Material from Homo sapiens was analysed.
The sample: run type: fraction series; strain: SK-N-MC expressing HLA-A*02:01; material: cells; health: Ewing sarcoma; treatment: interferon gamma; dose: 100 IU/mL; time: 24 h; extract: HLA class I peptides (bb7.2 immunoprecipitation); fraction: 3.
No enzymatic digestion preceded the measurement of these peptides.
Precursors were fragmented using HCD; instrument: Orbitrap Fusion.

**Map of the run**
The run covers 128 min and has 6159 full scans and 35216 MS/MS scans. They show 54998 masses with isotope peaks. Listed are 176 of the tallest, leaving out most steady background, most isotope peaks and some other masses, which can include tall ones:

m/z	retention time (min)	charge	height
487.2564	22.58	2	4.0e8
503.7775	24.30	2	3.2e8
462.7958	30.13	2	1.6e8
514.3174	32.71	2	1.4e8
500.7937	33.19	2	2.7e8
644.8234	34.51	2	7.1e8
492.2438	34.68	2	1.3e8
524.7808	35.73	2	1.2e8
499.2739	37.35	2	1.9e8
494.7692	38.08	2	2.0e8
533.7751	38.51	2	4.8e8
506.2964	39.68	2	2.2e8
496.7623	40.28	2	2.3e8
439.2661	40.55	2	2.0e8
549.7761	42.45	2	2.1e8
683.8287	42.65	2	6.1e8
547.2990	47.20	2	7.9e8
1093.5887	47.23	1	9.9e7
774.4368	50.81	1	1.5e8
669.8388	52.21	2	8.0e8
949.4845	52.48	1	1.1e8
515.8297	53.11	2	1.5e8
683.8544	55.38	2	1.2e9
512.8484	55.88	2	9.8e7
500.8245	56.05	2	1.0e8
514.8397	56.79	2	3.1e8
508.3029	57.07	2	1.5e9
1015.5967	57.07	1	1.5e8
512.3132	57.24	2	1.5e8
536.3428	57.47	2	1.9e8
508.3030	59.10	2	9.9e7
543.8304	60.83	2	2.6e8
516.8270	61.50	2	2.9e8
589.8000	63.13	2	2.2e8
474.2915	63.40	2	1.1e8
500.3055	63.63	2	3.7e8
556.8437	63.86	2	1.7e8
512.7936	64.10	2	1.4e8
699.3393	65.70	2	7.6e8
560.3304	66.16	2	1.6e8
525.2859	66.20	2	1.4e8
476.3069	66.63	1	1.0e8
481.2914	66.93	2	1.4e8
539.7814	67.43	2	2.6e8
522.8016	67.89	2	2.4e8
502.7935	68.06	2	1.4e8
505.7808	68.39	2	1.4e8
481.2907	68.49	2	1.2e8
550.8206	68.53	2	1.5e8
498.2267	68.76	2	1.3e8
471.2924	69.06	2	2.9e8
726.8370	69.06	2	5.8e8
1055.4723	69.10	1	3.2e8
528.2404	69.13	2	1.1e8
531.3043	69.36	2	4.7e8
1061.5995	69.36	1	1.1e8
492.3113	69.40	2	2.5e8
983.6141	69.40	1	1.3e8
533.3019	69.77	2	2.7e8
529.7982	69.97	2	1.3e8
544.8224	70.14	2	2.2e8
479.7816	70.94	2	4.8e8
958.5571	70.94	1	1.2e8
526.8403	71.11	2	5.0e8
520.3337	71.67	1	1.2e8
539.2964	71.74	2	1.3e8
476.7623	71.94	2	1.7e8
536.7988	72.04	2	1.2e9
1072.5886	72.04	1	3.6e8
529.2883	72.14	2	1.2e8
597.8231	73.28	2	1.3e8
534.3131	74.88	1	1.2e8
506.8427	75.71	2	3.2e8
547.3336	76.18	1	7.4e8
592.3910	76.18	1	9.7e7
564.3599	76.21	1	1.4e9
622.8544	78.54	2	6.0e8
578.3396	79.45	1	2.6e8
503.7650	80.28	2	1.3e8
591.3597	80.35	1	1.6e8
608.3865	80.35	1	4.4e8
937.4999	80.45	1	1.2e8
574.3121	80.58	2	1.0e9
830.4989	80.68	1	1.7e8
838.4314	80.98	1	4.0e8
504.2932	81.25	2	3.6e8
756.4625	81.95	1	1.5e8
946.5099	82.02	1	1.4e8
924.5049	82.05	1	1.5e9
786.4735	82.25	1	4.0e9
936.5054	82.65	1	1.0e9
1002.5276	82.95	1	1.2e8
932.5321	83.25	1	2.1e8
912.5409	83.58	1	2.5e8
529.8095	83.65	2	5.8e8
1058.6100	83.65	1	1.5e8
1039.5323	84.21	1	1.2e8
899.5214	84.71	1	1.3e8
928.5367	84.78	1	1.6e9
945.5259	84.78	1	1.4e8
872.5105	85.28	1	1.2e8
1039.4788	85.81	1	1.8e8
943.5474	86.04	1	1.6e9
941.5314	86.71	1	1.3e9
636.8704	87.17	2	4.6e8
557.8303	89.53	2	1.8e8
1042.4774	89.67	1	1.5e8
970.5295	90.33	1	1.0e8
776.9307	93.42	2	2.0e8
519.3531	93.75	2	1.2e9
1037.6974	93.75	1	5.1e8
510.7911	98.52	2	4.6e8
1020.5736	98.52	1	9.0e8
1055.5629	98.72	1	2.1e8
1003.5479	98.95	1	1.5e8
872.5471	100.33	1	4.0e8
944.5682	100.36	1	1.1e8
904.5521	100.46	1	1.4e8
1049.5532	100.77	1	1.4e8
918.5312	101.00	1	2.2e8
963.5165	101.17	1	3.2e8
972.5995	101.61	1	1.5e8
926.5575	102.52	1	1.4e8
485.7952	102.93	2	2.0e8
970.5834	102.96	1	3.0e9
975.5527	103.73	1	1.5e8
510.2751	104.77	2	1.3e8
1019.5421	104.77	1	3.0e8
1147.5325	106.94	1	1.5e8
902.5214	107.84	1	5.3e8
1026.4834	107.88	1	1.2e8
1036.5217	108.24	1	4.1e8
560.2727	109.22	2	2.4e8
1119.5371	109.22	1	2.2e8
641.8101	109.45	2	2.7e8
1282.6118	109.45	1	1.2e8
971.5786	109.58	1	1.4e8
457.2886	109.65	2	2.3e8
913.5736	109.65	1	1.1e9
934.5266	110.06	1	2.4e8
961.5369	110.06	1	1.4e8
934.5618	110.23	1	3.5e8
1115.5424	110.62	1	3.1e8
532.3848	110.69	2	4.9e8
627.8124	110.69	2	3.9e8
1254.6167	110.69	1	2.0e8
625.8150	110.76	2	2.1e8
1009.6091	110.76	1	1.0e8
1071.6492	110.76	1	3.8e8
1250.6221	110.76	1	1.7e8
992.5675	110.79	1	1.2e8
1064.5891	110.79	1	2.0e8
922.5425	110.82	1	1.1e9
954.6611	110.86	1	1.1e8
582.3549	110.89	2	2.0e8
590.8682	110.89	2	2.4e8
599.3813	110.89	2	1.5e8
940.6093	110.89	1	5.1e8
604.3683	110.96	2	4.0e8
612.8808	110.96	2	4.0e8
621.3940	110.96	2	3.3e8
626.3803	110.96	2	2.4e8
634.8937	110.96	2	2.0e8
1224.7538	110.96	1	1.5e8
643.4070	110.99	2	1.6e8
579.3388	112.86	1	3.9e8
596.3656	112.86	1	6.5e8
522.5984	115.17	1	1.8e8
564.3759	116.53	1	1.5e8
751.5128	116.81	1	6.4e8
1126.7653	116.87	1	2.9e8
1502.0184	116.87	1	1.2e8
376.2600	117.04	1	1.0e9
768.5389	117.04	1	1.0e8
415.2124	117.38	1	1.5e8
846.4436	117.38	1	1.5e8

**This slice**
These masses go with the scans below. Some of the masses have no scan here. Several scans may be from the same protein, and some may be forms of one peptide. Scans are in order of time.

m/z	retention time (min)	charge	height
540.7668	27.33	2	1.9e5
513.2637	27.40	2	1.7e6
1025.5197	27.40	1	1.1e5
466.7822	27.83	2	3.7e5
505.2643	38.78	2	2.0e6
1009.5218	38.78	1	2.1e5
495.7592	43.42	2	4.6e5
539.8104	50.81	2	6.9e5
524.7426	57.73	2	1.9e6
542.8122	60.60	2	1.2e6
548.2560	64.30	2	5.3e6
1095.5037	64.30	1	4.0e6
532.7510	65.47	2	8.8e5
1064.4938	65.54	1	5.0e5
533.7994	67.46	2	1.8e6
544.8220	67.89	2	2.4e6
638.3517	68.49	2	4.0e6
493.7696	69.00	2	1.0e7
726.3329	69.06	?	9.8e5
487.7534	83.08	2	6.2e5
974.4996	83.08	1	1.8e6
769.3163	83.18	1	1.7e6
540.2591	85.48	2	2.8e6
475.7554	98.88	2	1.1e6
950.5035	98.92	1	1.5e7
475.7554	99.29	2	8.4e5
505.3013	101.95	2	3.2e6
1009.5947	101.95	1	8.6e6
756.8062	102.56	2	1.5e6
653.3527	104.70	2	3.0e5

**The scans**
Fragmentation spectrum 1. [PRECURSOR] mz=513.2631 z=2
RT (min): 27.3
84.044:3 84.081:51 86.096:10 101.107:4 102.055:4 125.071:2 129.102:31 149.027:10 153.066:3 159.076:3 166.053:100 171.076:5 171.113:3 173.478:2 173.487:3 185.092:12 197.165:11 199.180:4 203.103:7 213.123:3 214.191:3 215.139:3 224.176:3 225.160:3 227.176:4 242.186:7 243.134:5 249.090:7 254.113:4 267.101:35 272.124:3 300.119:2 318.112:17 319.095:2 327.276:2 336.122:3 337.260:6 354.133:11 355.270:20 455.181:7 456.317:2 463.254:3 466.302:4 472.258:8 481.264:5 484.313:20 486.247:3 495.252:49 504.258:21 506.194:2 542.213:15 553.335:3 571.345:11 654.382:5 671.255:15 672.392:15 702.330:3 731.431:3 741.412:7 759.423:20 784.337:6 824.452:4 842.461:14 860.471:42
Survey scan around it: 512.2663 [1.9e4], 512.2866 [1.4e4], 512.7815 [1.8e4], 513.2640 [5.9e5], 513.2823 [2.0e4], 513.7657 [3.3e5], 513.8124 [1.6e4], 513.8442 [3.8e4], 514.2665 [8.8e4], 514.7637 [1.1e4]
Peptide call: KLIESTSTM(+15.99)
How sure: very high
Other possibilities: none in contention
Interpreted peaks:
  166.053 y1+
  84.081 Imm-K-NH3
  860.471 b8+
  267.101 y2+
  504.258 p-H2O++
  355.270 b3+
  759.423 b7+
  484.313 b4+
  542.213 y5+
  671.255 y6+
  672.392 b6+
  842.461 b8-H2O+
  571.345 b5+
  354.133 y3+
  86.096 Imm-L/I
  242.186 b2+
  455.181 y4+
  249.090 y2-H2O+
  741.412 b7-H2O+
  203.103 y2-CH4SO+
  784.337 y7+
  337.260 b3-H2O+
  481.264 p-CH4SO++
  654.382 b6-H2O+
  243.134 int IE
  102.055 Imm-E
  199.180 int LI-CO
  466.302 b4-H2O+
  101.107 a1+
  227.176 int LI
  214.191 a2+
  553.335 b5-H2O+
  224.176 b2-H2O+
  731.431 a7+
  336.122 y3-H2O+
  215.139 int IE-CO
  84.044 Imm-E-H2O
  225.160 b2-NH3+
  456.317 a4+
  327.276 a3+

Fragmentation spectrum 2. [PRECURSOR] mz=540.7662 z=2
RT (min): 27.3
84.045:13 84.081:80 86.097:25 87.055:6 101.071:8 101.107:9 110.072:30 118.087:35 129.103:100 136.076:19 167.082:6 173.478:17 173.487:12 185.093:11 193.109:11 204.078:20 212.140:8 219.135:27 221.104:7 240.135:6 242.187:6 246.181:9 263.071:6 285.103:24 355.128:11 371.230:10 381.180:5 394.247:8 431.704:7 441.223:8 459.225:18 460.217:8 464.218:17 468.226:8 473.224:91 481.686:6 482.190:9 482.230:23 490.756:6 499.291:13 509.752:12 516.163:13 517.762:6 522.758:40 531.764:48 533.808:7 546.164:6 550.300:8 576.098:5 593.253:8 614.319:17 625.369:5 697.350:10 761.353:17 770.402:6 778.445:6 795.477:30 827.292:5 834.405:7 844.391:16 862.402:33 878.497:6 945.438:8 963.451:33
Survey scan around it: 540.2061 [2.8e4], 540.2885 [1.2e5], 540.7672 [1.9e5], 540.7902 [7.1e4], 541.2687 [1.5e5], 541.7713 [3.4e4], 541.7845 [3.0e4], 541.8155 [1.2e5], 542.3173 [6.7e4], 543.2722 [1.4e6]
Peptide call: KLEQDM(+15.99)TTV
How sure: very high
Other possibilities: none in contention
Interpreted peaks:
  473.224 b8-H2O++
  84.081 Imm-K-NH3
  531.764 p-H2O++
  118.087 y1+
  963.451 b8+
  862.402 b7+
  219.135 y2+
  86.097 Imm-L/I
  482.230 b8++
  761.353 b6+
  614.319 b5+
  844.391 b7-H2O+
  499.291 b4+
  84.045 Imm-E-H2O
  371.230 b3+
  697.350 b6-CH4SO+
  101.107 a1+
  945.438 b8-H2O+
  101.071 Imm-Q
  431.704 b7++
  834.405 a7+
  242.187 b2+
  381.180 b6++

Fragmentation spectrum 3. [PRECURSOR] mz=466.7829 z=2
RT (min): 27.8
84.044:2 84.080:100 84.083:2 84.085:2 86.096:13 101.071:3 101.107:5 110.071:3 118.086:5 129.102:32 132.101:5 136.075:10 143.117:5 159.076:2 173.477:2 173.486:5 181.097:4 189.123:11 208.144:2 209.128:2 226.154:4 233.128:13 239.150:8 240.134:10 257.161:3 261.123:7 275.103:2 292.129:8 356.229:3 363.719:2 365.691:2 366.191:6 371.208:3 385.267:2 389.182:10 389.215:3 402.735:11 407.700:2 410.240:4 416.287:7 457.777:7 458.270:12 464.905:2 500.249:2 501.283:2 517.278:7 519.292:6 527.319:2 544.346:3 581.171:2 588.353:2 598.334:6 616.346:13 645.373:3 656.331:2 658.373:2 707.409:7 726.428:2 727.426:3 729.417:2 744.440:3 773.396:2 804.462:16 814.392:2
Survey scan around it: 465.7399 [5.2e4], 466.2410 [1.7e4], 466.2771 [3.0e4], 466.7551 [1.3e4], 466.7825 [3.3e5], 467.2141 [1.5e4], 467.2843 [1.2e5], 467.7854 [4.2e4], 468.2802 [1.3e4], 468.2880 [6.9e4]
Peptide call: KPYQKVGL
How sure: very high
Other possibilities: none in contention
Interpreted peaks:
  84.080 Imm-K-NH3
  804.462 y7+
  616.346 int PYQKV
  86.096 Imm-L/I
  458.270 p-NH3++
  402.735 y7++
  189.123 y2+
  136.075 Imm-Y
  389.182 int PYQ
  517.278 b4+
  707.409 y6+
  457.777 p-H2O++
  416.287 y4+
  519.292 int YQKV
  101.107 a1+
  132.101 y1+
  226.154 b2+
  544.346 y5+
  101.071 Imm-Q
  645.373 b5+
  744.440 b6+
  356.229 int QKV
  389.215 b3+
  371.208 b3-H2O+
  209.128 b2-NH3+
  500.249 b4-NH3+
  726.428 b6-H2O+
  208.144 b2-H2O+
  363.719 b6-H2O++
  84.044 Imm-Q-NH3
  527.319 y5-NH3+

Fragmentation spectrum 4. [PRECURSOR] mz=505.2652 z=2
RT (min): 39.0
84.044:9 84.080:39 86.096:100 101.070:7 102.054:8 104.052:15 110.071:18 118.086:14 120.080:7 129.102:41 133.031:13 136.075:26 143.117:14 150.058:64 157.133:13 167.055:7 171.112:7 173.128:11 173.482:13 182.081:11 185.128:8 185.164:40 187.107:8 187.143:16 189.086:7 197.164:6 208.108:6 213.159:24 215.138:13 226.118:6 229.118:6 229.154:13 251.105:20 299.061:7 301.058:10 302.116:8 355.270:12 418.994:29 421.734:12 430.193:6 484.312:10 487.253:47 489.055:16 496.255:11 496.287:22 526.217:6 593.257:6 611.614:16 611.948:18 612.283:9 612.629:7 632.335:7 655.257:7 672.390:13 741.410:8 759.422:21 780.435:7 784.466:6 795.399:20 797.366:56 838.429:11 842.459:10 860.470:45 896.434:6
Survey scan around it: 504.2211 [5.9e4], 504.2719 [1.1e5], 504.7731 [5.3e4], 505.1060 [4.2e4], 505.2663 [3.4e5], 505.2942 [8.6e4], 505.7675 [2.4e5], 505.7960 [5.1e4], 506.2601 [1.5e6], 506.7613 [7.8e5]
Against scan 1, the neutral mass is about 16.00 Da lighter. Shared peaks include scan 1's b3+, b4+, b6+, b7+ and b8+. Shifted by that mass: that scan's y1+ to 150.058, y2+ to 251.105, y5+ to 526.217, y6+ to 655.257.
Peptide call: KLIESTSTM
How sure: very high
Other possibilities: none in contention
Interpreted peaks:
  86.096 Imm-L/I
  150.058 y1+
  860.470 b8+
  84.080 Imm-K-NH3
  759.422 b7+
  251.105 y2+
  104.052 Imm-M
  672.390 b6+
  355.270 b3+
  421.734 b8-H2O++
  496.255 p-H2O++
  484.312 b4+
  842.459 b8-H2O+
  84.044 Imm-E-H2O
  102.054 Imm-E
  741.410 b7-H2O+
  655.257 y6+
  526.217 y5+

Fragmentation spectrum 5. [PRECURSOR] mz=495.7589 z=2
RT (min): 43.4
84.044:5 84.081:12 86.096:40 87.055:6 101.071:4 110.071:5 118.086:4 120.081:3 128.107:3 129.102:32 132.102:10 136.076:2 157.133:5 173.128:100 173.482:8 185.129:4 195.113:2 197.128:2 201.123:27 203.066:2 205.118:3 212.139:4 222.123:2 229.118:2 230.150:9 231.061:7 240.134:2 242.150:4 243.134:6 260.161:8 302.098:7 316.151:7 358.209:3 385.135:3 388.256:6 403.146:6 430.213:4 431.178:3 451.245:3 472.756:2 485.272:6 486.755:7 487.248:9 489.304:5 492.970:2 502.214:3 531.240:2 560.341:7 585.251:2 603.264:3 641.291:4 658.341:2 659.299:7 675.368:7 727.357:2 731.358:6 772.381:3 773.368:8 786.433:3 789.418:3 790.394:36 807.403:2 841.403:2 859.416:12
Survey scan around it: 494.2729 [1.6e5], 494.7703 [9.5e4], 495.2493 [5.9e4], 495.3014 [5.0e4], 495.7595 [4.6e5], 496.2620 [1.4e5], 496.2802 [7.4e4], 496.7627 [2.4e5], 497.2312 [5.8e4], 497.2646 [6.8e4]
Peptide call: SLDDATKQL
How sure: very high
Other possibilities: none in contention
Interpreted peaks:
  173.128 a2+
  86.096 Imm-L/I
  790.394 y7+
  201.123 b2+
  859.416 b8+
  84.081 Imm-K-NH3
  132.102 y1+
  487.248 p-NH3++
  230.150 int TK
  773.368 y7-NH3+
  260.161 y2+
  231.061 int DD
  675.368 y6+
  560.341 y5+
  486.755 p-H2O++
  302.098 int DDA
  316.151 b3+
  388.256 y3+
  403.146 int DDAT
  731.358 b7+
  243.134 y2-NH3+
  489.304 y4+
  84.044 Imm-Q-NH3
  242.150 y2-H2O+
  430.213 b8++
  212.139 int TK-H2O
  101.071 Imm-Q
  358.209 int TKQ
  502.214 b5+
  603.264 b6+
  772.381 y7-H2O+
  431.178 b4+
  585.251 b6-H2O+
  229.118 int LD
  841.403 b8-H2O+
  658.341 y6-NH3+
  203.066 int DD-CO

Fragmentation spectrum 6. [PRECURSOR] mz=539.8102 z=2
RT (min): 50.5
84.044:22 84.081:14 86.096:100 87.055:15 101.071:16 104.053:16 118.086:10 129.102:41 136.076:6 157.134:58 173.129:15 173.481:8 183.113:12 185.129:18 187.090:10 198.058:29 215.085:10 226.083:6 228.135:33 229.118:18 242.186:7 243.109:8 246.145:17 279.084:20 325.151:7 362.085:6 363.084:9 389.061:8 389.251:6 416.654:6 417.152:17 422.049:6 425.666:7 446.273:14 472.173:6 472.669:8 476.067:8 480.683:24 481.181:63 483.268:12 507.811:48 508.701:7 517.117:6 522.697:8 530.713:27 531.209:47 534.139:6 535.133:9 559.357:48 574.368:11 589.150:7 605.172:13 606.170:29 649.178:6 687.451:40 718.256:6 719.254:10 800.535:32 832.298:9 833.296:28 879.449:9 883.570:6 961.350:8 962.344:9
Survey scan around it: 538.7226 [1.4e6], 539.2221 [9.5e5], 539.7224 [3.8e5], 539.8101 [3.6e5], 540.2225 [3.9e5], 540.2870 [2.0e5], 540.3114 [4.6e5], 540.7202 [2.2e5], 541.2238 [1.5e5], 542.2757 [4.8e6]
Peptide call: M(+15.99)MLKGITRL
How sure: moderate
Other possibilities: MM(+15.99)LKGITRL, very low
Interpreted peaks (first sequence):
  86.096 Imm-L/I
  507.811 p-CH4SO++
  559.357 y5+
  687.451 y6+
  800.535 y7+
  279.084 b2+
  104.053 Imm-M
  84.081 Imm-K-NH3
  215.085 b2-CH4SO+
  389.251 y3+

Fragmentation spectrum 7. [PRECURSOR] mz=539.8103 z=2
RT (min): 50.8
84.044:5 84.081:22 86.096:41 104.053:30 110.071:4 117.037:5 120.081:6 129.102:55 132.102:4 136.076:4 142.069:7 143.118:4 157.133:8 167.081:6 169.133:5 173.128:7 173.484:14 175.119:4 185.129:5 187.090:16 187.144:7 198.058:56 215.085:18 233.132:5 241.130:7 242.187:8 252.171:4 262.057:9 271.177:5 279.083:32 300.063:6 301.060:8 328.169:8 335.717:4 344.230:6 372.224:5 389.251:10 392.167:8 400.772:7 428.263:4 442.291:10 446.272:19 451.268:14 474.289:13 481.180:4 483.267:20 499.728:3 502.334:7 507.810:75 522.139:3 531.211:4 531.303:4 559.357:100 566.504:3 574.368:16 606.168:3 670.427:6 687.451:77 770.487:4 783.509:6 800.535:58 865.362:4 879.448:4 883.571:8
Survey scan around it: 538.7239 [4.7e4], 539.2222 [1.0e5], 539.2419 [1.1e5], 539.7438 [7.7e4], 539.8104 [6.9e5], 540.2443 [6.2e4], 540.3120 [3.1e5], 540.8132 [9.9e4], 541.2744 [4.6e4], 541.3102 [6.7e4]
Peptide call: MM(+15.99)LKGITRL
How sure: high
Other possibilities: none in contention
Interpreted peaks:
  559.357 y5+
  687.451 y6+
  507.810 p-CH4SO++
  800.535 y7+
  86.096 Imm-L/I
  279.083 b2+
  104.053 Imm-M
  84.081 Imm-K-NH3
  215.085 b2-CH4SO+
  474.289 y8++
  389.251 y3+
  442.291 y8-CH4SO++
  242.187 int LK
  883.571 y8-CH4SO+
  392.167 b3+
  328.169 b3-CH4SO+
  502.334 y4+
  400.772 y7++
  783.509 y7-NH3+
  344.230 y6++
  670.427 y6-NH3+
  271.177 y2-NH3+
  372.224 y3-NH3+
  428.263 int GITR
  132.102 y1+
  335.717 y6-NH3++

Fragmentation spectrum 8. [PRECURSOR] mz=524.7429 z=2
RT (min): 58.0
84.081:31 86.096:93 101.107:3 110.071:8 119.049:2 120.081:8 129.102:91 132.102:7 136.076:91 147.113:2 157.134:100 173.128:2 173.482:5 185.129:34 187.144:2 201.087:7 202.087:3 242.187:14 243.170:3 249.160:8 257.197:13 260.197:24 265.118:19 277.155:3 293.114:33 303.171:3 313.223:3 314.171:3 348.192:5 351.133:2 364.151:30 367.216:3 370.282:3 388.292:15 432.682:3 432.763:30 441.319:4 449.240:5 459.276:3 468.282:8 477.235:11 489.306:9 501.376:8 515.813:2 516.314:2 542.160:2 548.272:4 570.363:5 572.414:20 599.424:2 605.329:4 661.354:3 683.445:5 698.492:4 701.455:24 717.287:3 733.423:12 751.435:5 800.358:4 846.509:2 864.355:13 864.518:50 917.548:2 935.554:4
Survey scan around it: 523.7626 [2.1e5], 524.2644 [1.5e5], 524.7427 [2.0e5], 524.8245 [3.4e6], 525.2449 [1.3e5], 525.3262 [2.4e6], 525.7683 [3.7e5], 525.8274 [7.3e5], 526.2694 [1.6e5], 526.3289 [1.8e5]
Peptide call: AIFDEGHM(+15.99)L
How sure: high
Other possibilities: none in contention
Interpreted peaks:
  157.134 a2+
  86.096 Imm-L/I
  185.129 b2+
  864.355 y7+
  110.071 Imm-H
  120.081 Imm-F
  132.102 y1+
  800.358 y7-CH4SO+
  717.287 y6+
  432.682 y7++
Further peaks fit a co-eluting peptide: ALYEALKKL/2 at m/z 524.82, with y2+ 260.197, b3+ 348.192, y3+ 388.292, b4+ 477.235, y4+ 501.376, b5+ 548.272, y5+ 572.414, b6+ 661.354, y6+ 701.455, y7+ 864.518, b8+ 917.548

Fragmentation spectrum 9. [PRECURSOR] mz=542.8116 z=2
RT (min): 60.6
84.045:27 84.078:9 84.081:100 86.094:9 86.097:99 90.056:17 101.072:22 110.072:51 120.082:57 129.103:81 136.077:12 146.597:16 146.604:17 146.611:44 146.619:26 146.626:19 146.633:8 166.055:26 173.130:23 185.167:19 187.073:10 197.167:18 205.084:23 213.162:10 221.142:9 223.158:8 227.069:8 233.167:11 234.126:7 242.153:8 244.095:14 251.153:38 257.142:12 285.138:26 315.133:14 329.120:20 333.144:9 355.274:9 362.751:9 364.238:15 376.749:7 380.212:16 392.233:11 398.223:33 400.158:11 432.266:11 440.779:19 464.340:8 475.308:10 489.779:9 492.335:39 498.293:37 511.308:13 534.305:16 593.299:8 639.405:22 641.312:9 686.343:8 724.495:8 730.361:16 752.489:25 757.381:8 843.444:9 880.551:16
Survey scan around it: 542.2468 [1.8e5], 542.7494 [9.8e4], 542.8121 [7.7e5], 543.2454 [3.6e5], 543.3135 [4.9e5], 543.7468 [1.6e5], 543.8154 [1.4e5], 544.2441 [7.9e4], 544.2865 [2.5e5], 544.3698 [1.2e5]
Peptide call: KILHFLQDA
How sure: very high
Other possibilities: none in contention
Interpreted peaks:
  84.081 Imm-K-NH3
  86.097 Imm-L/I
  120.082 Imm-F
  110.072 Imm-H
  492.335 b4+
  251.153 int LH
  498.293 b8++
  398.223 int LHF
  84.045 Imm-Q-NH3
  285.138 int HF
  752.489 b6+
  205.084 y2+
  639.405 b5+
  101.072 Imm-Q
  440.779 b7++
  90.056 y1+
  534.305 p-NH3++
  730.361 y6+
  880.551 b7+
  364.238 int ILH
  244.095 int QD
  315.133 y3-H2O+
  511.308 int ILHF
  257.142 int HF-CO
  432.266 b7-NH3++
  475.308 b4-NH3+
  187.073 y2-H2O+
  355.274 b3+
  489.779 b8-NH3++
  333.144 y3+
  843.444 y7+
  464.340 a4+
  593.299 y5+
  242.153 int LQ
  223.158 int LH-CO
  724.495 a6+
  376.749 b6++

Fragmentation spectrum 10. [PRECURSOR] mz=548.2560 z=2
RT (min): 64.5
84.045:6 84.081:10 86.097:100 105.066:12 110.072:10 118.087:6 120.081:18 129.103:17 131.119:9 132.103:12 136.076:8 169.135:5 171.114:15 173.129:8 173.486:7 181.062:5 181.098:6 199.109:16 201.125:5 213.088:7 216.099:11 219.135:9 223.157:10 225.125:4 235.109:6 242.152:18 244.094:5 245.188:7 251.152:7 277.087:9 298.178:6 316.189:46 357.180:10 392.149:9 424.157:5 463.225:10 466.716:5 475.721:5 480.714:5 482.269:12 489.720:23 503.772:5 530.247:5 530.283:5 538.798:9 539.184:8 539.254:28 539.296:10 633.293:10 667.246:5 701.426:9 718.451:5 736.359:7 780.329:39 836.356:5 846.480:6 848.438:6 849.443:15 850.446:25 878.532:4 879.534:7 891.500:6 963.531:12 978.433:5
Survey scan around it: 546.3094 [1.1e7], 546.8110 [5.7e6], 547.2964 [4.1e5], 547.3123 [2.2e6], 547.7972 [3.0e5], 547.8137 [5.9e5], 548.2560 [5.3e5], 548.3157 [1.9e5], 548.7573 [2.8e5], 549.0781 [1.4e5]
Peptide call: IQDFEM(+15.99)PTV
How sure: very high
Other possibilities: none in contention
Interpreted peaks:
  86.097 Imm-L/I
  316.189 y3+
  780.329 b6+
  539.254 p-H2O++
  242.152 b2+
  120.081 Imm-F
  199.109 int PT
  171.114 int PT-CO
  216.099 int QD-CO
  463.225 y4+
  633.293 b5+
  357.180 b3+
  219.135 y2+
  392.149 int DFE
  277.087 int EM(+15.99)
  539.184 int DFEM(+15.99)
  118.087 y1+
  181.098 int PT-H2O
  84.045 Imm-E-H2O
  298.178 y3-H2O+
  978.433 b8+
  424.157 int FEM(+15.99)
  201.125 y2-H2O+
  244.094 int QD
  836.356 y7-H2O+
  225.125 b2-NH3+

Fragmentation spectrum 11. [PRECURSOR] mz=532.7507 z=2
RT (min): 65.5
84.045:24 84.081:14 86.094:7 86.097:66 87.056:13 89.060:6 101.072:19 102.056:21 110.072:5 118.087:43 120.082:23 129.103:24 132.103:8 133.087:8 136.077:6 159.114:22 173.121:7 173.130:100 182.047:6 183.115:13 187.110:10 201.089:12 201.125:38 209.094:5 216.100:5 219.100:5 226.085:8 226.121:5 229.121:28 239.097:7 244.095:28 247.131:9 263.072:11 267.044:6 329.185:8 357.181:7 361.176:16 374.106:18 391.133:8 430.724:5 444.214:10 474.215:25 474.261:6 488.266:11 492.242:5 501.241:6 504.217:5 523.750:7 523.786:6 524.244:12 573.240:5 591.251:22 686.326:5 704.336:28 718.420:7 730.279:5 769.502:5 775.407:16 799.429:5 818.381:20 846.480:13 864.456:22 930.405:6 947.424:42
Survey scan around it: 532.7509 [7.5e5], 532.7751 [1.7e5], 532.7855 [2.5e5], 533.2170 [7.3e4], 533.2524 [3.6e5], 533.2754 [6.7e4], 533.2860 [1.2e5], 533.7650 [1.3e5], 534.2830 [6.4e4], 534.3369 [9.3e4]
Peptide call: (+42.01)-M(+15.99)QVSSLNEV
How sure: high
Other possibilities: none in contention
Interpreted peaks:
  86.097 Imm-L/I
  118.087 y1+
  947.424 b8+
  229.121 y2-H2O+
  704.336 b6+
  84.045 Imm-E-H2O
  591.251 b5+
  102.056 Imm-E
  818.381 b7+
  101.072 Imm-Q
  361.176 y3+
  87.056 Imm-N
  524.244 p-NH3++
  444.214 int SLNE
  247.131 y2+
  523.750 p-H2O++
  357.181 int LNE
  474.261 y4+
  930.405 b8-NH3+
  686.326 b6-H2O+
  573.240 b5-H2O+
  504.217 b4+

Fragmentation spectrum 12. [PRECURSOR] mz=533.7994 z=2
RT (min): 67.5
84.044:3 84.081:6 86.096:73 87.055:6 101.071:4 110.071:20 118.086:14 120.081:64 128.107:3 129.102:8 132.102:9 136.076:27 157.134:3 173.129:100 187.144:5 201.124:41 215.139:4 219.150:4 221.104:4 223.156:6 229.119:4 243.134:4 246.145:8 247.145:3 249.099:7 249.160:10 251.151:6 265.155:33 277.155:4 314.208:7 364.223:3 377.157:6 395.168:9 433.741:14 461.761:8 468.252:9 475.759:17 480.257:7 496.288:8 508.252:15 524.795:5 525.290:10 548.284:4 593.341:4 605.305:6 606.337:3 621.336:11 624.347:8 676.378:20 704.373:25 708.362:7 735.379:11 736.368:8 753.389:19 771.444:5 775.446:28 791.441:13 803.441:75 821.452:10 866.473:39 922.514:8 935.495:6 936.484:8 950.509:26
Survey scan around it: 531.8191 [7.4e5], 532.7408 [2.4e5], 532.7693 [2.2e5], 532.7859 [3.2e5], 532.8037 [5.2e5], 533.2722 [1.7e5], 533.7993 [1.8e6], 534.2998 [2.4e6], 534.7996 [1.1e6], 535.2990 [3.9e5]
Peptide call: SLLEQHINI
How sure: very high
Other possibilities: none in contention
Interpreted peaks:
  173.129 a2+
  803.441 b7-H2O+
  86.096 Imm-L/I
  201.124 b2+
  866.473 y7+
  110.071 Imm-H
  753.389 y6+
  508.252 int LEQH
  433.741 y7++
  735.379 y6-H2O+
  821.452 b7+
  525.290 p-NH3++
  395.168 int EQH
  132.102 y1+
  468.252 b8++
  624.347 y5+
  736.368 y6-NH3+
  496.288 y4+
  246.145 y2+
  314.208 b3+
  708.362 b6+
  223.156 int HI-CO
  87.055 Imm-N
  377.157 int EQH-H2O
  935.495 b8+
  251.151 int HI
  524.795 p-H2O++
  215.139 int LE-CO
  243.134 int LE
  101.071 Imm-Q
  229.119 y2-NH3+
  84.044 Imm-E-H2O
Further peaks fit a co-eluting peptide: YIDRGVVFV/2 at m/z 534.30, with y1+ 118.086, y2+ 265.155, b2+ 277.155, y3+ 364.223, b4+ 548.284, b5+ 605.305, b6+ 704.373, y7+ 791.441, b8+ 950.509

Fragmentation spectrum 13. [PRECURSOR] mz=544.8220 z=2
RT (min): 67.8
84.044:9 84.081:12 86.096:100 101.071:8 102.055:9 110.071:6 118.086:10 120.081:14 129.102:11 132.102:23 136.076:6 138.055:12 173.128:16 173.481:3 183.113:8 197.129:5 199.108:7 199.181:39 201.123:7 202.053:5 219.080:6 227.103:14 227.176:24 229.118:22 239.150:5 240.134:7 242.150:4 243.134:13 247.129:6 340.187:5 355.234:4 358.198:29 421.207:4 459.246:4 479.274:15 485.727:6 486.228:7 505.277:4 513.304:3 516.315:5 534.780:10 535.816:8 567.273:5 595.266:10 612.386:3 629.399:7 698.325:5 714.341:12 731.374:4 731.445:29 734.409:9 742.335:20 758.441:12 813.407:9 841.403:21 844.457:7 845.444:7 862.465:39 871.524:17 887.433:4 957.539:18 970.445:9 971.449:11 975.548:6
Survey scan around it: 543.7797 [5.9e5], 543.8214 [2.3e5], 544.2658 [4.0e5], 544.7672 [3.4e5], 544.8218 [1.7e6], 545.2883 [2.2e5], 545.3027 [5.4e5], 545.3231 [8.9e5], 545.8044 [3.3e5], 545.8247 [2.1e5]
Peptide call: LLQKFTPEI
How sure: very high
Other possibilities: none in contention
Interpreted peaks:
  86.096 Imm-L/I
  862.465 y7+
  199.181 a2+
  358.198 y3+
  731.445 b6+
  227.176 b2+
  132.102 y1+
  957.539 b8+
  479.274 b8++
  120.081 Imm-F
  227.103 int PE
  243.134 y2-H2O+
  84.081 Imm-K-NH3
  84.044 Imm-E-H2O
  102.055 Imm-E
  734.409 y6+
  535.816 p-H2O++
  101.071 Imm-Q
  199.108 int TP
  844.457 y7-H2O+
  845.444 y7-NH3+
  975.548 y8+
  340.187 y3-H2O+
  459.246 y4+
  242.150 int LQ
  355.234 b3+
  505.277 int QKFT
  612.386 b5-H2O+
Further peaks fit a co-eluting peptide: AM(+15.99)IELVERL/2 at m/z 545.30, with b2+ 219.080, y4+ 516.315, y5+ 629.399, y6+ 758.441, y7+ 871.524

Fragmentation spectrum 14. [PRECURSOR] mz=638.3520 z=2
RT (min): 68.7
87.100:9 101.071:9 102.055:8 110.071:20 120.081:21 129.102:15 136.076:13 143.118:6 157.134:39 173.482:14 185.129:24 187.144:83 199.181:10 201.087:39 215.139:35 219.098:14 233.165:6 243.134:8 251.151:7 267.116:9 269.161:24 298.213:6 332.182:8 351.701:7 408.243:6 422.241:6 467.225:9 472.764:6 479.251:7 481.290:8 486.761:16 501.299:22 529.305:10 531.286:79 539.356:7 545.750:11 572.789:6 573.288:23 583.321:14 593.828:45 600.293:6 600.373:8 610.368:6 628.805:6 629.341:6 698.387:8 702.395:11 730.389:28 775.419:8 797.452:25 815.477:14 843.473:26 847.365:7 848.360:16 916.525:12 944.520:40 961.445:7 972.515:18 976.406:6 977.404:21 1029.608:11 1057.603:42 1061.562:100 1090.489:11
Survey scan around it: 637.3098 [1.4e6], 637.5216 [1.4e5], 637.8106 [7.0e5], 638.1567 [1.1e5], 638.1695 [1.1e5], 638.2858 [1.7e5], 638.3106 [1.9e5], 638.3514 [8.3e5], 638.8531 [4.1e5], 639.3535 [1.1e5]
Peptide call: TLPTREVFLEA
How sure: very high
Other possibilities: none in contention
Interpreted peaks:
  1061.562 y9+
  187.144 a2+
  531.286 y9++
  593.828 b10++
  1057.603 b9+
  944.520 b8+
  201.087 y2-H2O+
  215.139 b2+
  730.389 int PTREVF
  797.452 b7+
  120.081 Imm-F
  583.321 int PTREV
  219.098 y2+
  916.525 a8+
  1029.608 a9+
  529.305 b9++
  698.387 b6+
  243.134 int LE
  332.182 y3+
  102.055 Imm-E
  479.251 y4+
  472.764 b8++
  629.341 p-H2O++

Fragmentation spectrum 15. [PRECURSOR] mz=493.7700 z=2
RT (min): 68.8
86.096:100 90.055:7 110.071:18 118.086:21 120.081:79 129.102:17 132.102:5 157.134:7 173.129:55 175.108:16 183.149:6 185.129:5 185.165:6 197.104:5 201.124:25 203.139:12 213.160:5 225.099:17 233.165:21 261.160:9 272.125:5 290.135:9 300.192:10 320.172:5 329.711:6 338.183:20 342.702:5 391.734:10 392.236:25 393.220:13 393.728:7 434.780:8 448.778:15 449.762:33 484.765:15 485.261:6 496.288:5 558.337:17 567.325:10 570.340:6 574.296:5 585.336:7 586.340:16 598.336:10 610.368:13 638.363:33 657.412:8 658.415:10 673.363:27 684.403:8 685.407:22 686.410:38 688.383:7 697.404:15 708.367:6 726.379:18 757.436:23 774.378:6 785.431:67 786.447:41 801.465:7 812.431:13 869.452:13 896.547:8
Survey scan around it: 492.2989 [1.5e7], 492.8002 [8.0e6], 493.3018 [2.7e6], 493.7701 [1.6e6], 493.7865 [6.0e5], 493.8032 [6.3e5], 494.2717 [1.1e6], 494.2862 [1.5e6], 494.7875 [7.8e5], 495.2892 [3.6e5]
Peptide call: FLSHLVDGV
How sure: very high
Other possibilities: none in contention
Interpreted peaks:
  86.096 Imm-L/I
  120.081 Imm-F
  118.086 y1+
  233.165 a2+
  338.183 int LSH
  110.071 Imm-H
  726.379 y7+
  175.108 y2+
  484.765 p-H2O++
  697.404 b6+
  869.452 b8+
  812.431 b7+
  598.336 b5+
  261.160 b2+
  290.135 y3+
  570.340 a5+
  485.261 p-NH3++
  708.367 y7-H2O+
  272.125 y3-H2O+
  320.172 int LSH-H2O
Further peaks fit a co-eluting peptide: RLPEAAFLA/2 at m/z 494.29, with y1+ 90.055, y2+ 203.139, b4+ 496.288, b5+ 567.325, b6+ 638.363, b7+ 785.431

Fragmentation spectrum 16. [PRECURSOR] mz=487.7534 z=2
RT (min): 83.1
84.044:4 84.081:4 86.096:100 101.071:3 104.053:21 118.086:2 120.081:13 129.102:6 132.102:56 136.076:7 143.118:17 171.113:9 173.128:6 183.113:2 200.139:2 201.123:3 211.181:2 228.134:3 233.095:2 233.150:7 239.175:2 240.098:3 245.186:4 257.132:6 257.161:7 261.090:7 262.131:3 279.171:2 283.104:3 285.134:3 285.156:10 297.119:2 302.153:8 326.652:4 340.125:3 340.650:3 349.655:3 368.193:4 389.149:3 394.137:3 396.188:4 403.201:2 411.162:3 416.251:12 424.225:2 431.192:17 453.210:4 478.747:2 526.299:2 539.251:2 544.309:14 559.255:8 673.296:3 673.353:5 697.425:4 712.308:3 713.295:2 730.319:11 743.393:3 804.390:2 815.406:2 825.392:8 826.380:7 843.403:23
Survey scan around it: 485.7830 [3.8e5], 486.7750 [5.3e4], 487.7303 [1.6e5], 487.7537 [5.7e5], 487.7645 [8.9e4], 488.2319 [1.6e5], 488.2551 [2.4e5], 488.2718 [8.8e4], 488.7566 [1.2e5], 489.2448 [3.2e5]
Peptide call: GLMEQGGGLL
How sure: very high
Other possibilities: none in contention
Interpreted peaks:
  86.096 Imm-L/I
  132.102 y1+
  843.403 b9+
  104.053 Imm-M
  431.192 b4+
  143.118 a2+
  544.309 y6+
  416.251 y5+
  730.319 b8+
  285.156 int GGGL
  171.113 b2+
  825.392 b9-H2O+
  559.255 b5+
  302.153 b3+
  261.090 int ME
  826.380 b9-NH3+
  673.353 y7+
  245.186 y2+
  84.044 Imm-E-H2O
  228.134 int GGL
  673.296 b7+
  712.308 b8-H2O+
  101.071 Imm-Q
  389.149 int MEQ
  403.201 a4+
  815.406 a9+
  478.747 p-H2O++
  804.390 y8+
  713.295 b8-NH3+
  233.095 int ME-CO

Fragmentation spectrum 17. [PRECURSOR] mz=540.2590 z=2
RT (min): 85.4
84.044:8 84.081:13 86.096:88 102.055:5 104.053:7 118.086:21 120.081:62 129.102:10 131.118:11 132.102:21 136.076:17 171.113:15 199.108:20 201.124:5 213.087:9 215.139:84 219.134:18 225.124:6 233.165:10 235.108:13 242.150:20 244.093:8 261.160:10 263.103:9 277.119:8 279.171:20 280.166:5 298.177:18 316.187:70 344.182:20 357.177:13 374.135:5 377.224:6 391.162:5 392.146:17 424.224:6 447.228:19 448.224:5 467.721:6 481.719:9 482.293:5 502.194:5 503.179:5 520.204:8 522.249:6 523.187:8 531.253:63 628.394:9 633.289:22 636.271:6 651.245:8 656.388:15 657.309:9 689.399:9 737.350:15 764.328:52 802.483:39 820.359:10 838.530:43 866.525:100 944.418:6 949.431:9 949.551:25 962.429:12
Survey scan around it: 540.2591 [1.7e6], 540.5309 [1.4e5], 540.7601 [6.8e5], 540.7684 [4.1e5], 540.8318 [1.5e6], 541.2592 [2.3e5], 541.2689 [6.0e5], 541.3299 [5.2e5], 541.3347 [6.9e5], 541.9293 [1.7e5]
Compared with scan 10, this peptide measures about 15.99 Da lighter. Shared peaks include that scan's b2+, b3+, b5+, y1+, y2+ and y3+. Shifted by that mass: scan 10's b6+ to 764.328, b8+ to 962.429, y4+ to 447.228.
Peptide call: IQDFEMPTV
How sure: very high
Other possibilities: none in contention
Interpreted peaks:
  86.096 Imm-L/I
  316.187 y3+
  531.253 p-H2O++
  120.081 Imm-F
  764.328 b6+
  633.289 b5+
  118.086 y1+
  242.150 b2+
  199.108 int PT
  447.228 y4+
  298.177 y3-H2O+
  219.134 y2+
  392.146 int DFE
  171.113 int PT-CO
  235.108 int DF-CO
  357.177 b3+
  962.429 b8+
  820.359 y7-H2O+
  263.103 int DF
  277.119 int FE
  523.187 int DFEM
  520.204 int QDFE
  84.044 Imm-E-H2O
  244.093 int QD
  104.053 Imm-M
  944.418 b8-H2O+
  225.124 b2-NH3+
  391.162 int QDF
  102.055 Imm-E
  201.124 y2-H2O+
  374.135 int DFE-H2O
Further peaks fit a co-eluting peptide: FLYPSEPDL/2 at m/z 540.77, with y1+ 132.102, b2+ 261.160, y3+ 344.182, b3+ 424.224, y6+ 657.309, b6+ 737.350, b8+ 949.431

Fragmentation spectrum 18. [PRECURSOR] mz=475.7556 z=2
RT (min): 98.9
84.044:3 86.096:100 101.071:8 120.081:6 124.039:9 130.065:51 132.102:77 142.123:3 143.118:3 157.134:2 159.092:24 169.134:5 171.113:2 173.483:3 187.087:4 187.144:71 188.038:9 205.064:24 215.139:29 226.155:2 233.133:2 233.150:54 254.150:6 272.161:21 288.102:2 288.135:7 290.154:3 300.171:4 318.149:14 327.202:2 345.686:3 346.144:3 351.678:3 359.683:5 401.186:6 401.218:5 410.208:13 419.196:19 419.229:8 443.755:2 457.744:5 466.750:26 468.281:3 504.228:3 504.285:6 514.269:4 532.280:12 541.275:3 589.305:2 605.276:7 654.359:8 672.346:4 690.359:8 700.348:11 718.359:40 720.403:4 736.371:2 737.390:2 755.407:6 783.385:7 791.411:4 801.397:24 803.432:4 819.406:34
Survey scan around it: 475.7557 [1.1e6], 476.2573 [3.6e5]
Peptide call: TLGM(+15.99)IWTI
How sure: very high
Other possibilities: none in contention
Interpreted peaks:
  86.096 Imm-L/I
  132.102 y1+
  187.144 a2+
  233.150 y2+
  718.359 b6+
  819.406 b7+
  215.139 b2+
  466.750 p-H2O++
  205.064 int GM(+15.99)
  159.092 Imm-W
  801.397 b7-H2O+
  272.161 b3+
  419.196 b4+
  318.149 int LGM(+15.99)
  532.280 b5+
  700.348 b6-H2O+
  419.229 y3+
  654.359 b6-CH4SO+
  288.135 int WT
  254.150 b3-H2O+
  755.407 b7-CH4SO+
  504.285 a5+
  401.186 b4-H2O+
  401.218 y3-H2O+
  791.411 a7+
  514.269 b5-H2O+
  300.171 int IW
  143.118 int LG-CO
  504.228 int GM(+15.99)IW
  468.281 b5-CH4SO+
  736.371 y6+
  443.755 p-CH4SO++
  171.113 int LG

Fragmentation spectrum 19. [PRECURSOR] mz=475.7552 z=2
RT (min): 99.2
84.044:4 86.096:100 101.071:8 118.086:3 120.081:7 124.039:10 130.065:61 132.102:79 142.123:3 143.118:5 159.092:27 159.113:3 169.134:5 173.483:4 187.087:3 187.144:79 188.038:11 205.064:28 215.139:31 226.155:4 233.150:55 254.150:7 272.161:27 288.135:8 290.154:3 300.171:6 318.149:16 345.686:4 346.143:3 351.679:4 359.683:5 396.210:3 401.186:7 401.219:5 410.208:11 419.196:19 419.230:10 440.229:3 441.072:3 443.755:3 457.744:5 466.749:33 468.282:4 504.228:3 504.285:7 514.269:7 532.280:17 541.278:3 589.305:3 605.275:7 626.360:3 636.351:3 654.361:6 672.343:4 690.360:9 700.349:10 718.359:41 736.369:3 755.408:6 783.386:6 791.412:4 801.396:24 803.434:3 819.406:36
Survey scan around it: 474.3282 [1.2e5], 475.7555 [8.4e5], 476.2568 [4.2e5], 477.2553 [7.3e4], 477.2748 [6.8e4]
Same precursor as scan 18 and at about the same time. The peaks in common include scan 18's b4+, b5+, b6+, b7+, y1+, y2+, y3+ and y6+.
Peptide call: TLGM(+15.99)IWTI
How sure: very high
Other possibilities: none in contention
Interpreted peaks:
  86.096 Imm-L/I
  187.144 a2+
  132.102 y1+
  233.150 y2+
  718.359 b6+
  819.406 b7+
  466.749 p-H2O++
  215.139 b2+
  205.064 int GM(+15.99)
  272.161 b3+
  159.092 Imm-W
  801.396 b7-H2O+
  419.196 b4+
  532.280 b5+
  318.149 int LGM(+15.99)
  700.349 b6-H2O+
  419.230 y3+
  690.360 a6+
  288.135 int WT
  514.269 b5-H2O+
  504.285 a5+
  254.150 b3-H2O+
  401.186 b4-H2O+
  654.361 b6-CH4SO+
  755.408 b7-CH4SO+
  300.171 int IW
  401.219 y3-H2O+
  468.282 b5-CH4SO+
  791.412 a7+
  504.228 int GM(+15.99)IW
  736.369 y6+
  443.755 p-CH4SO++

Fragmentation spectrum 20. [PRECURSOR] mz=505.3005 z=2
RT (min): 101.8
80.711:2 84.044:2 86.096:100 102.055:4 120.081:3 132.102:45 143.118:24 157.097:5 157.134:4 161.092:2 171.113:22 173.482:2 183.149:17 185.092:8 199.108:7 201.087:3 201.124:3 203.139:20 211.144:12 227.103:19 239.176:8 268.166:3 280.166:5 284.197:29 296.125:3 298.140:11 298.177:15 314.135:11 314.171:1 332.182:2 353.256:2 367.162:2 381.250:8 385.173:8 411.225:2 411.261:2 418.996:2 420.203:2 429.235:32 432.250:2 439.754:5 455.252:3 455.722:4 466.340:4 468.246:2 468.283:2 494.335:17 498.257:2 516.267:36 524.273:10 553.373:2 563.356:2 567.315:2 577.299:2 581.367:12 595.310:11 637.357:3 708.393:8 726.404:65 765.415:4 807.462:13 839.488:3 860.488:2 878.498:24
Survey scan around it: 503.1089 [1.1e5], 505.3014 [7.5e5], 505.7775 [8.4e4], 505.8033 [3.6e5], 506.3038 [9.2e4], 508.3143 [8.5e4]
Peptide call: GLLPISPEAL
How sure: very high
Other possibilities: none in contention
Interpreted peaks:
  86.096 Imm-L/I
  726.404 y7+
  132.102 y1+
  516.267 y5+
  429.235 y4+
  284.197 b3+
  878.498 b9+
  143.118 a2+
  171.113 b2+
  203.139 y2+
  227.103 int PE
  183.149 int LP-CO
  494.335 b5+
  298.177 int PIS
  807.462 b8+
  581.367 b6+
  211.144 int LP
  298.140 int PEA
  595.310 int PISPEA
  314.135 int SPE
  524.273 int PISPE
  708.393 y7-H2O+
  185.092 int SP
  381.250 b4+
  385.173 int SPEA
  199.108 int PE-CO
  280.166 int PIS-H2O
  157.097 int SP-CO
  466.340 a5+
  102.055 Imm-E
  296.125 int SPE-H2O
  201.124 int IS
  201.087 int EA
  839.488 y8+
  563.356 b6-H2O+
  84.044 Imm-E-H2O
  353.256 a4+
  411.261 int LPIS
  498.257 y5-H2O+
  411.225 y4-H2O+
  553.373 a6+
  332.182 y3+
  860.488 b9-H2O+
  314.171 y3-H2O+

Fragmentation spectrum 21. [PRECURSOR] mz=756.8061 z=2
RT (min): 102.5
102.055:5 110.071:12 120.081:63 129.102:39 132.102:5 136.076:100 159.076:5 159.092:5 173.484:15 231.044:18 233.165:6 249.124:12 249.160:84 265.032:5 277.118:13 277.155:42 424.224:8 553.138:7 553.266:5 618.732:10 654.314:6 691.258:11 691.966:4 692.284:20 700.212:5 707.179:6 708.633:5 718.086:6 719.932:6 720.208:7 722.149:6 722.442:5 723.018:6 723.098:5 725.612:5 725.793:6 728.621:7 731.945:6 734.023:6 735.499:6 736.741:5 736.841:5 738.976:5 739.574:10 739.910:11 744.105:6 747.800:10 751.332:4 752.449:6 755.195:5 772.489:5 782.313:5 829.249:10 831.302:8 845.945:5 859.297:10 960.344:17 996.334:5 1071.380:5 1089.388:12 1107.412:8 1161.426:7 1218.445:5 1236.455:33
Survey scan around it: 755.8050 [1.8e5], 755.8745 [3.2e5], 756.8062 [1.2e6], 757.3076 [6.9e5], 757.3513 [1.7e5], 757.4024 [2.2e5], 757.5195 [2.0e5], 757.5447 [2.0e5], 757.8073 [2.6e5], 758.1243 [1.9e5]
Peptide call: no confident match

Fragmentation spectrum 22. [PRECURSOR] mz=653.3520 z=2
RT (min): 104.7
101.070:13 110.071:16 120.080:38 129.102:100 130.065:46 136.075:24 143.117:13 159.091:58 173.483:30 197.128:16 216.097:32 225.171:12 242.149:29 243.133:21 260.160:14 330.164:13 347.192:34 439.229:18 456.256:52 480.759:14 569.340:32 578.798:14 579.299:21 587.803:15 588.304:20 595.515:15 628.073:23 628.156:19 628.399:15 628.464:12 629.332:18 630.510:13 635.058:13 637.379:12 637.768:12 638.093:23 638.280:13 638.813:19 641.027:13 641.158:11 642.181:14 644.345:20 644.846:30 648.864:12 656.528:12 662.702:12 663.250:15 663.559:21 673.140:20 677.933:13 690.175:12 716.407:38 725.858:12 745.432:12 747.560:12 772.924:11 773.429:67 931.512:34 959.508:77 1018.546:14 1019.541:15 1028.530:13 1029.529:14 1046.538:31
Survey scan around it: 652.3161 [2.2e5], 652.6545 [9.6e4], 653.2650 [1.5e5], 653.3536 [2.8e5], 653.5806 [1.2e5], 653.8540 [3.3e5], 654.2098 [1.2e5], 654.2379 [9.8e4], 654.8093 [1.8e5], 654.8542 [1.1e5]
Peptide call: RLADLFGWSQL
How sure: very high
Other possibilities: none in contention
Interpreted peaks:
  959.508 b8+
  773.429 b7+
  159.091 Imm-W
  456.256 b4+
  716.407 b6+
  120.080 Imm-F
  931.512 a8+
  347.192 y3+
  216.097 int SQ
  569.340 b5+
  1046.538 b9+
  644.846 p-H2O++ iso1
  242.149 y2-H2O+
  243.133 y2-NH3+
  644.345 p-H2O++
  588.304 b10++ iso1
  439.229 b4-NH3+
  1019.541 a9+ iso1
  587.803 b10++
  260.160 y2+
  578.798 b10-H2O++
  1029.529 b9-H2O+ iso1
  1018.546 a9+
  101.070 Imm-Q
  330.164 y3-NH3+
  1028.530 b9-H2O+
  745.432 a7+

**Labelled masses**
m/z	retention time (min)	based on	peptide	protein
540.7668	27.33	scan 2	KLEQDM(+15.99)TTV	SMARCAD1
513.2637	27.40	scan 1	KLIESTSTM(+15.99)	SMARCAD1
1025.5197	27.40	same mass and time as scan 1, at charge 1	KLIESTSTM(+15.99)	SMARCAD1
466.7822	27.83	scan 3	KPYQKVGL	SMARCAD1
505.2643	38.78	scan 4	KLIESTSTM	SMARCAD1
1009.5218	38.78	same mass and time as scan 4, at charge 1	KLIESTSTM	SMARCAD1
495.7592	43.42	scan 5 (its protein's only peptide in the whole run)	SLDDATKQL	SASS6 (rests on one peptide)
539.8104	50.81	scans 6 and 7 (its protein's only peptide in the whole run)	MM(+15.99)LKGITRL	DAP3 (rests on one peptide)
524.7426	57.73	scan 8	AIFDEGHM(+15.99)L	SMARCAD1
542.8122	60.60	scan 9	KILHFLQDA	SMARCAD1
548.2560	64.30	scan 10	IQDFEM(+15.99)PTV	NOL10
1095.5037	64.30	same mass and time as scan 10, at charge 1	IQDFEM(+15.99)PTV	NOL10
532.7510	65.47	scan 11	(+42.01)-M(+15.99)QVSSLNEV	NOL10
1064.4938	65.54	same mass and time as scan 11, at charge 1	(+42.01)-M(+15.99)QVSSLNEV	NOL10
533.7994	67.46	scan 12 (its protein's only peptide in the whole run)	SLLEQHINI	ATP11C (rests on one peptide)
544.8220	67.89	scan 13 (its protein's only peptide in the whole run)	LLQKFTPEI	PRR12 (rests on one peptide)
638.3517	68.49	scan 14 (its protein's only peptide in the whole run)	TLPTREVFLEA	CPTP (rests on one peptide)
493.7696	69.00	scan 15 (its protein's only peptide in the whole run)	FLSHLVDGV	XPO7 (rests on one peptide)
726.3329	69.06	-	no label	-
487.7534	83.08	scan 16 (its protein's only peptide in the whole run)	GLMEQGGGLL	TOX4 (rests on one peptide)
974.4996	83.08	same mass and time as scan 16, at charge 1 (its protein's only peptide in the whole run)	GLMEQGGGLL	TOX4 (rests on one peptide)
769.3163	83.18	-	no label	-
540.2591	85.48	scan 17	IQDFEMPTV	NOL10
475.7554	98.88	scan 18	TLGM(+15.99)IWTI	ACTN1 (or a close relative)
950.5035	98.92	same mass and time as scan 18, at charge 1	TLGM(+15.99)IWTI	ACTN1 (or a close relative)
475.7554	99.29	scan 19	TLGM(+15.99)IWTI	ACTN1 (or a close relative)
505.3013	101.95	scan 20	GLLPISPEAL	ADD1
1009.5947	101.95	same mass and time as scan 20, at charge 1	GLLPISPEAL	ADD1
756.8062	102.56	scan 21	no label	-
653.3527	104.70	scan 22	RLADLFGWSQL	ADD1

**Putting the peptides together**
- Scans 1, 2, 3, 4, 8 and 9: 5 peptides of SWI/SNF-related matrix-associated actin-dependent regulator of chromatin subfamily A containing DEAD/H box 1 (SMARCAD1, Q9H4L7). These scans cover residues 179-187, 388-396, 498-505, 625-633 and 996-1004 of its 1026 residues.
- Scans 10, 11 and 17: 2 peptides of Nucleolar protein 10 (NOL10, Q9BSC4). These scans cover residues 1-9 and 46-54 of its 688 residues.
- Scans 20 and 22: 2 peptides of Alpha-adducin (ADD1, P35611). These scans cover residues 154-164 and 254-263 of its 737 residues.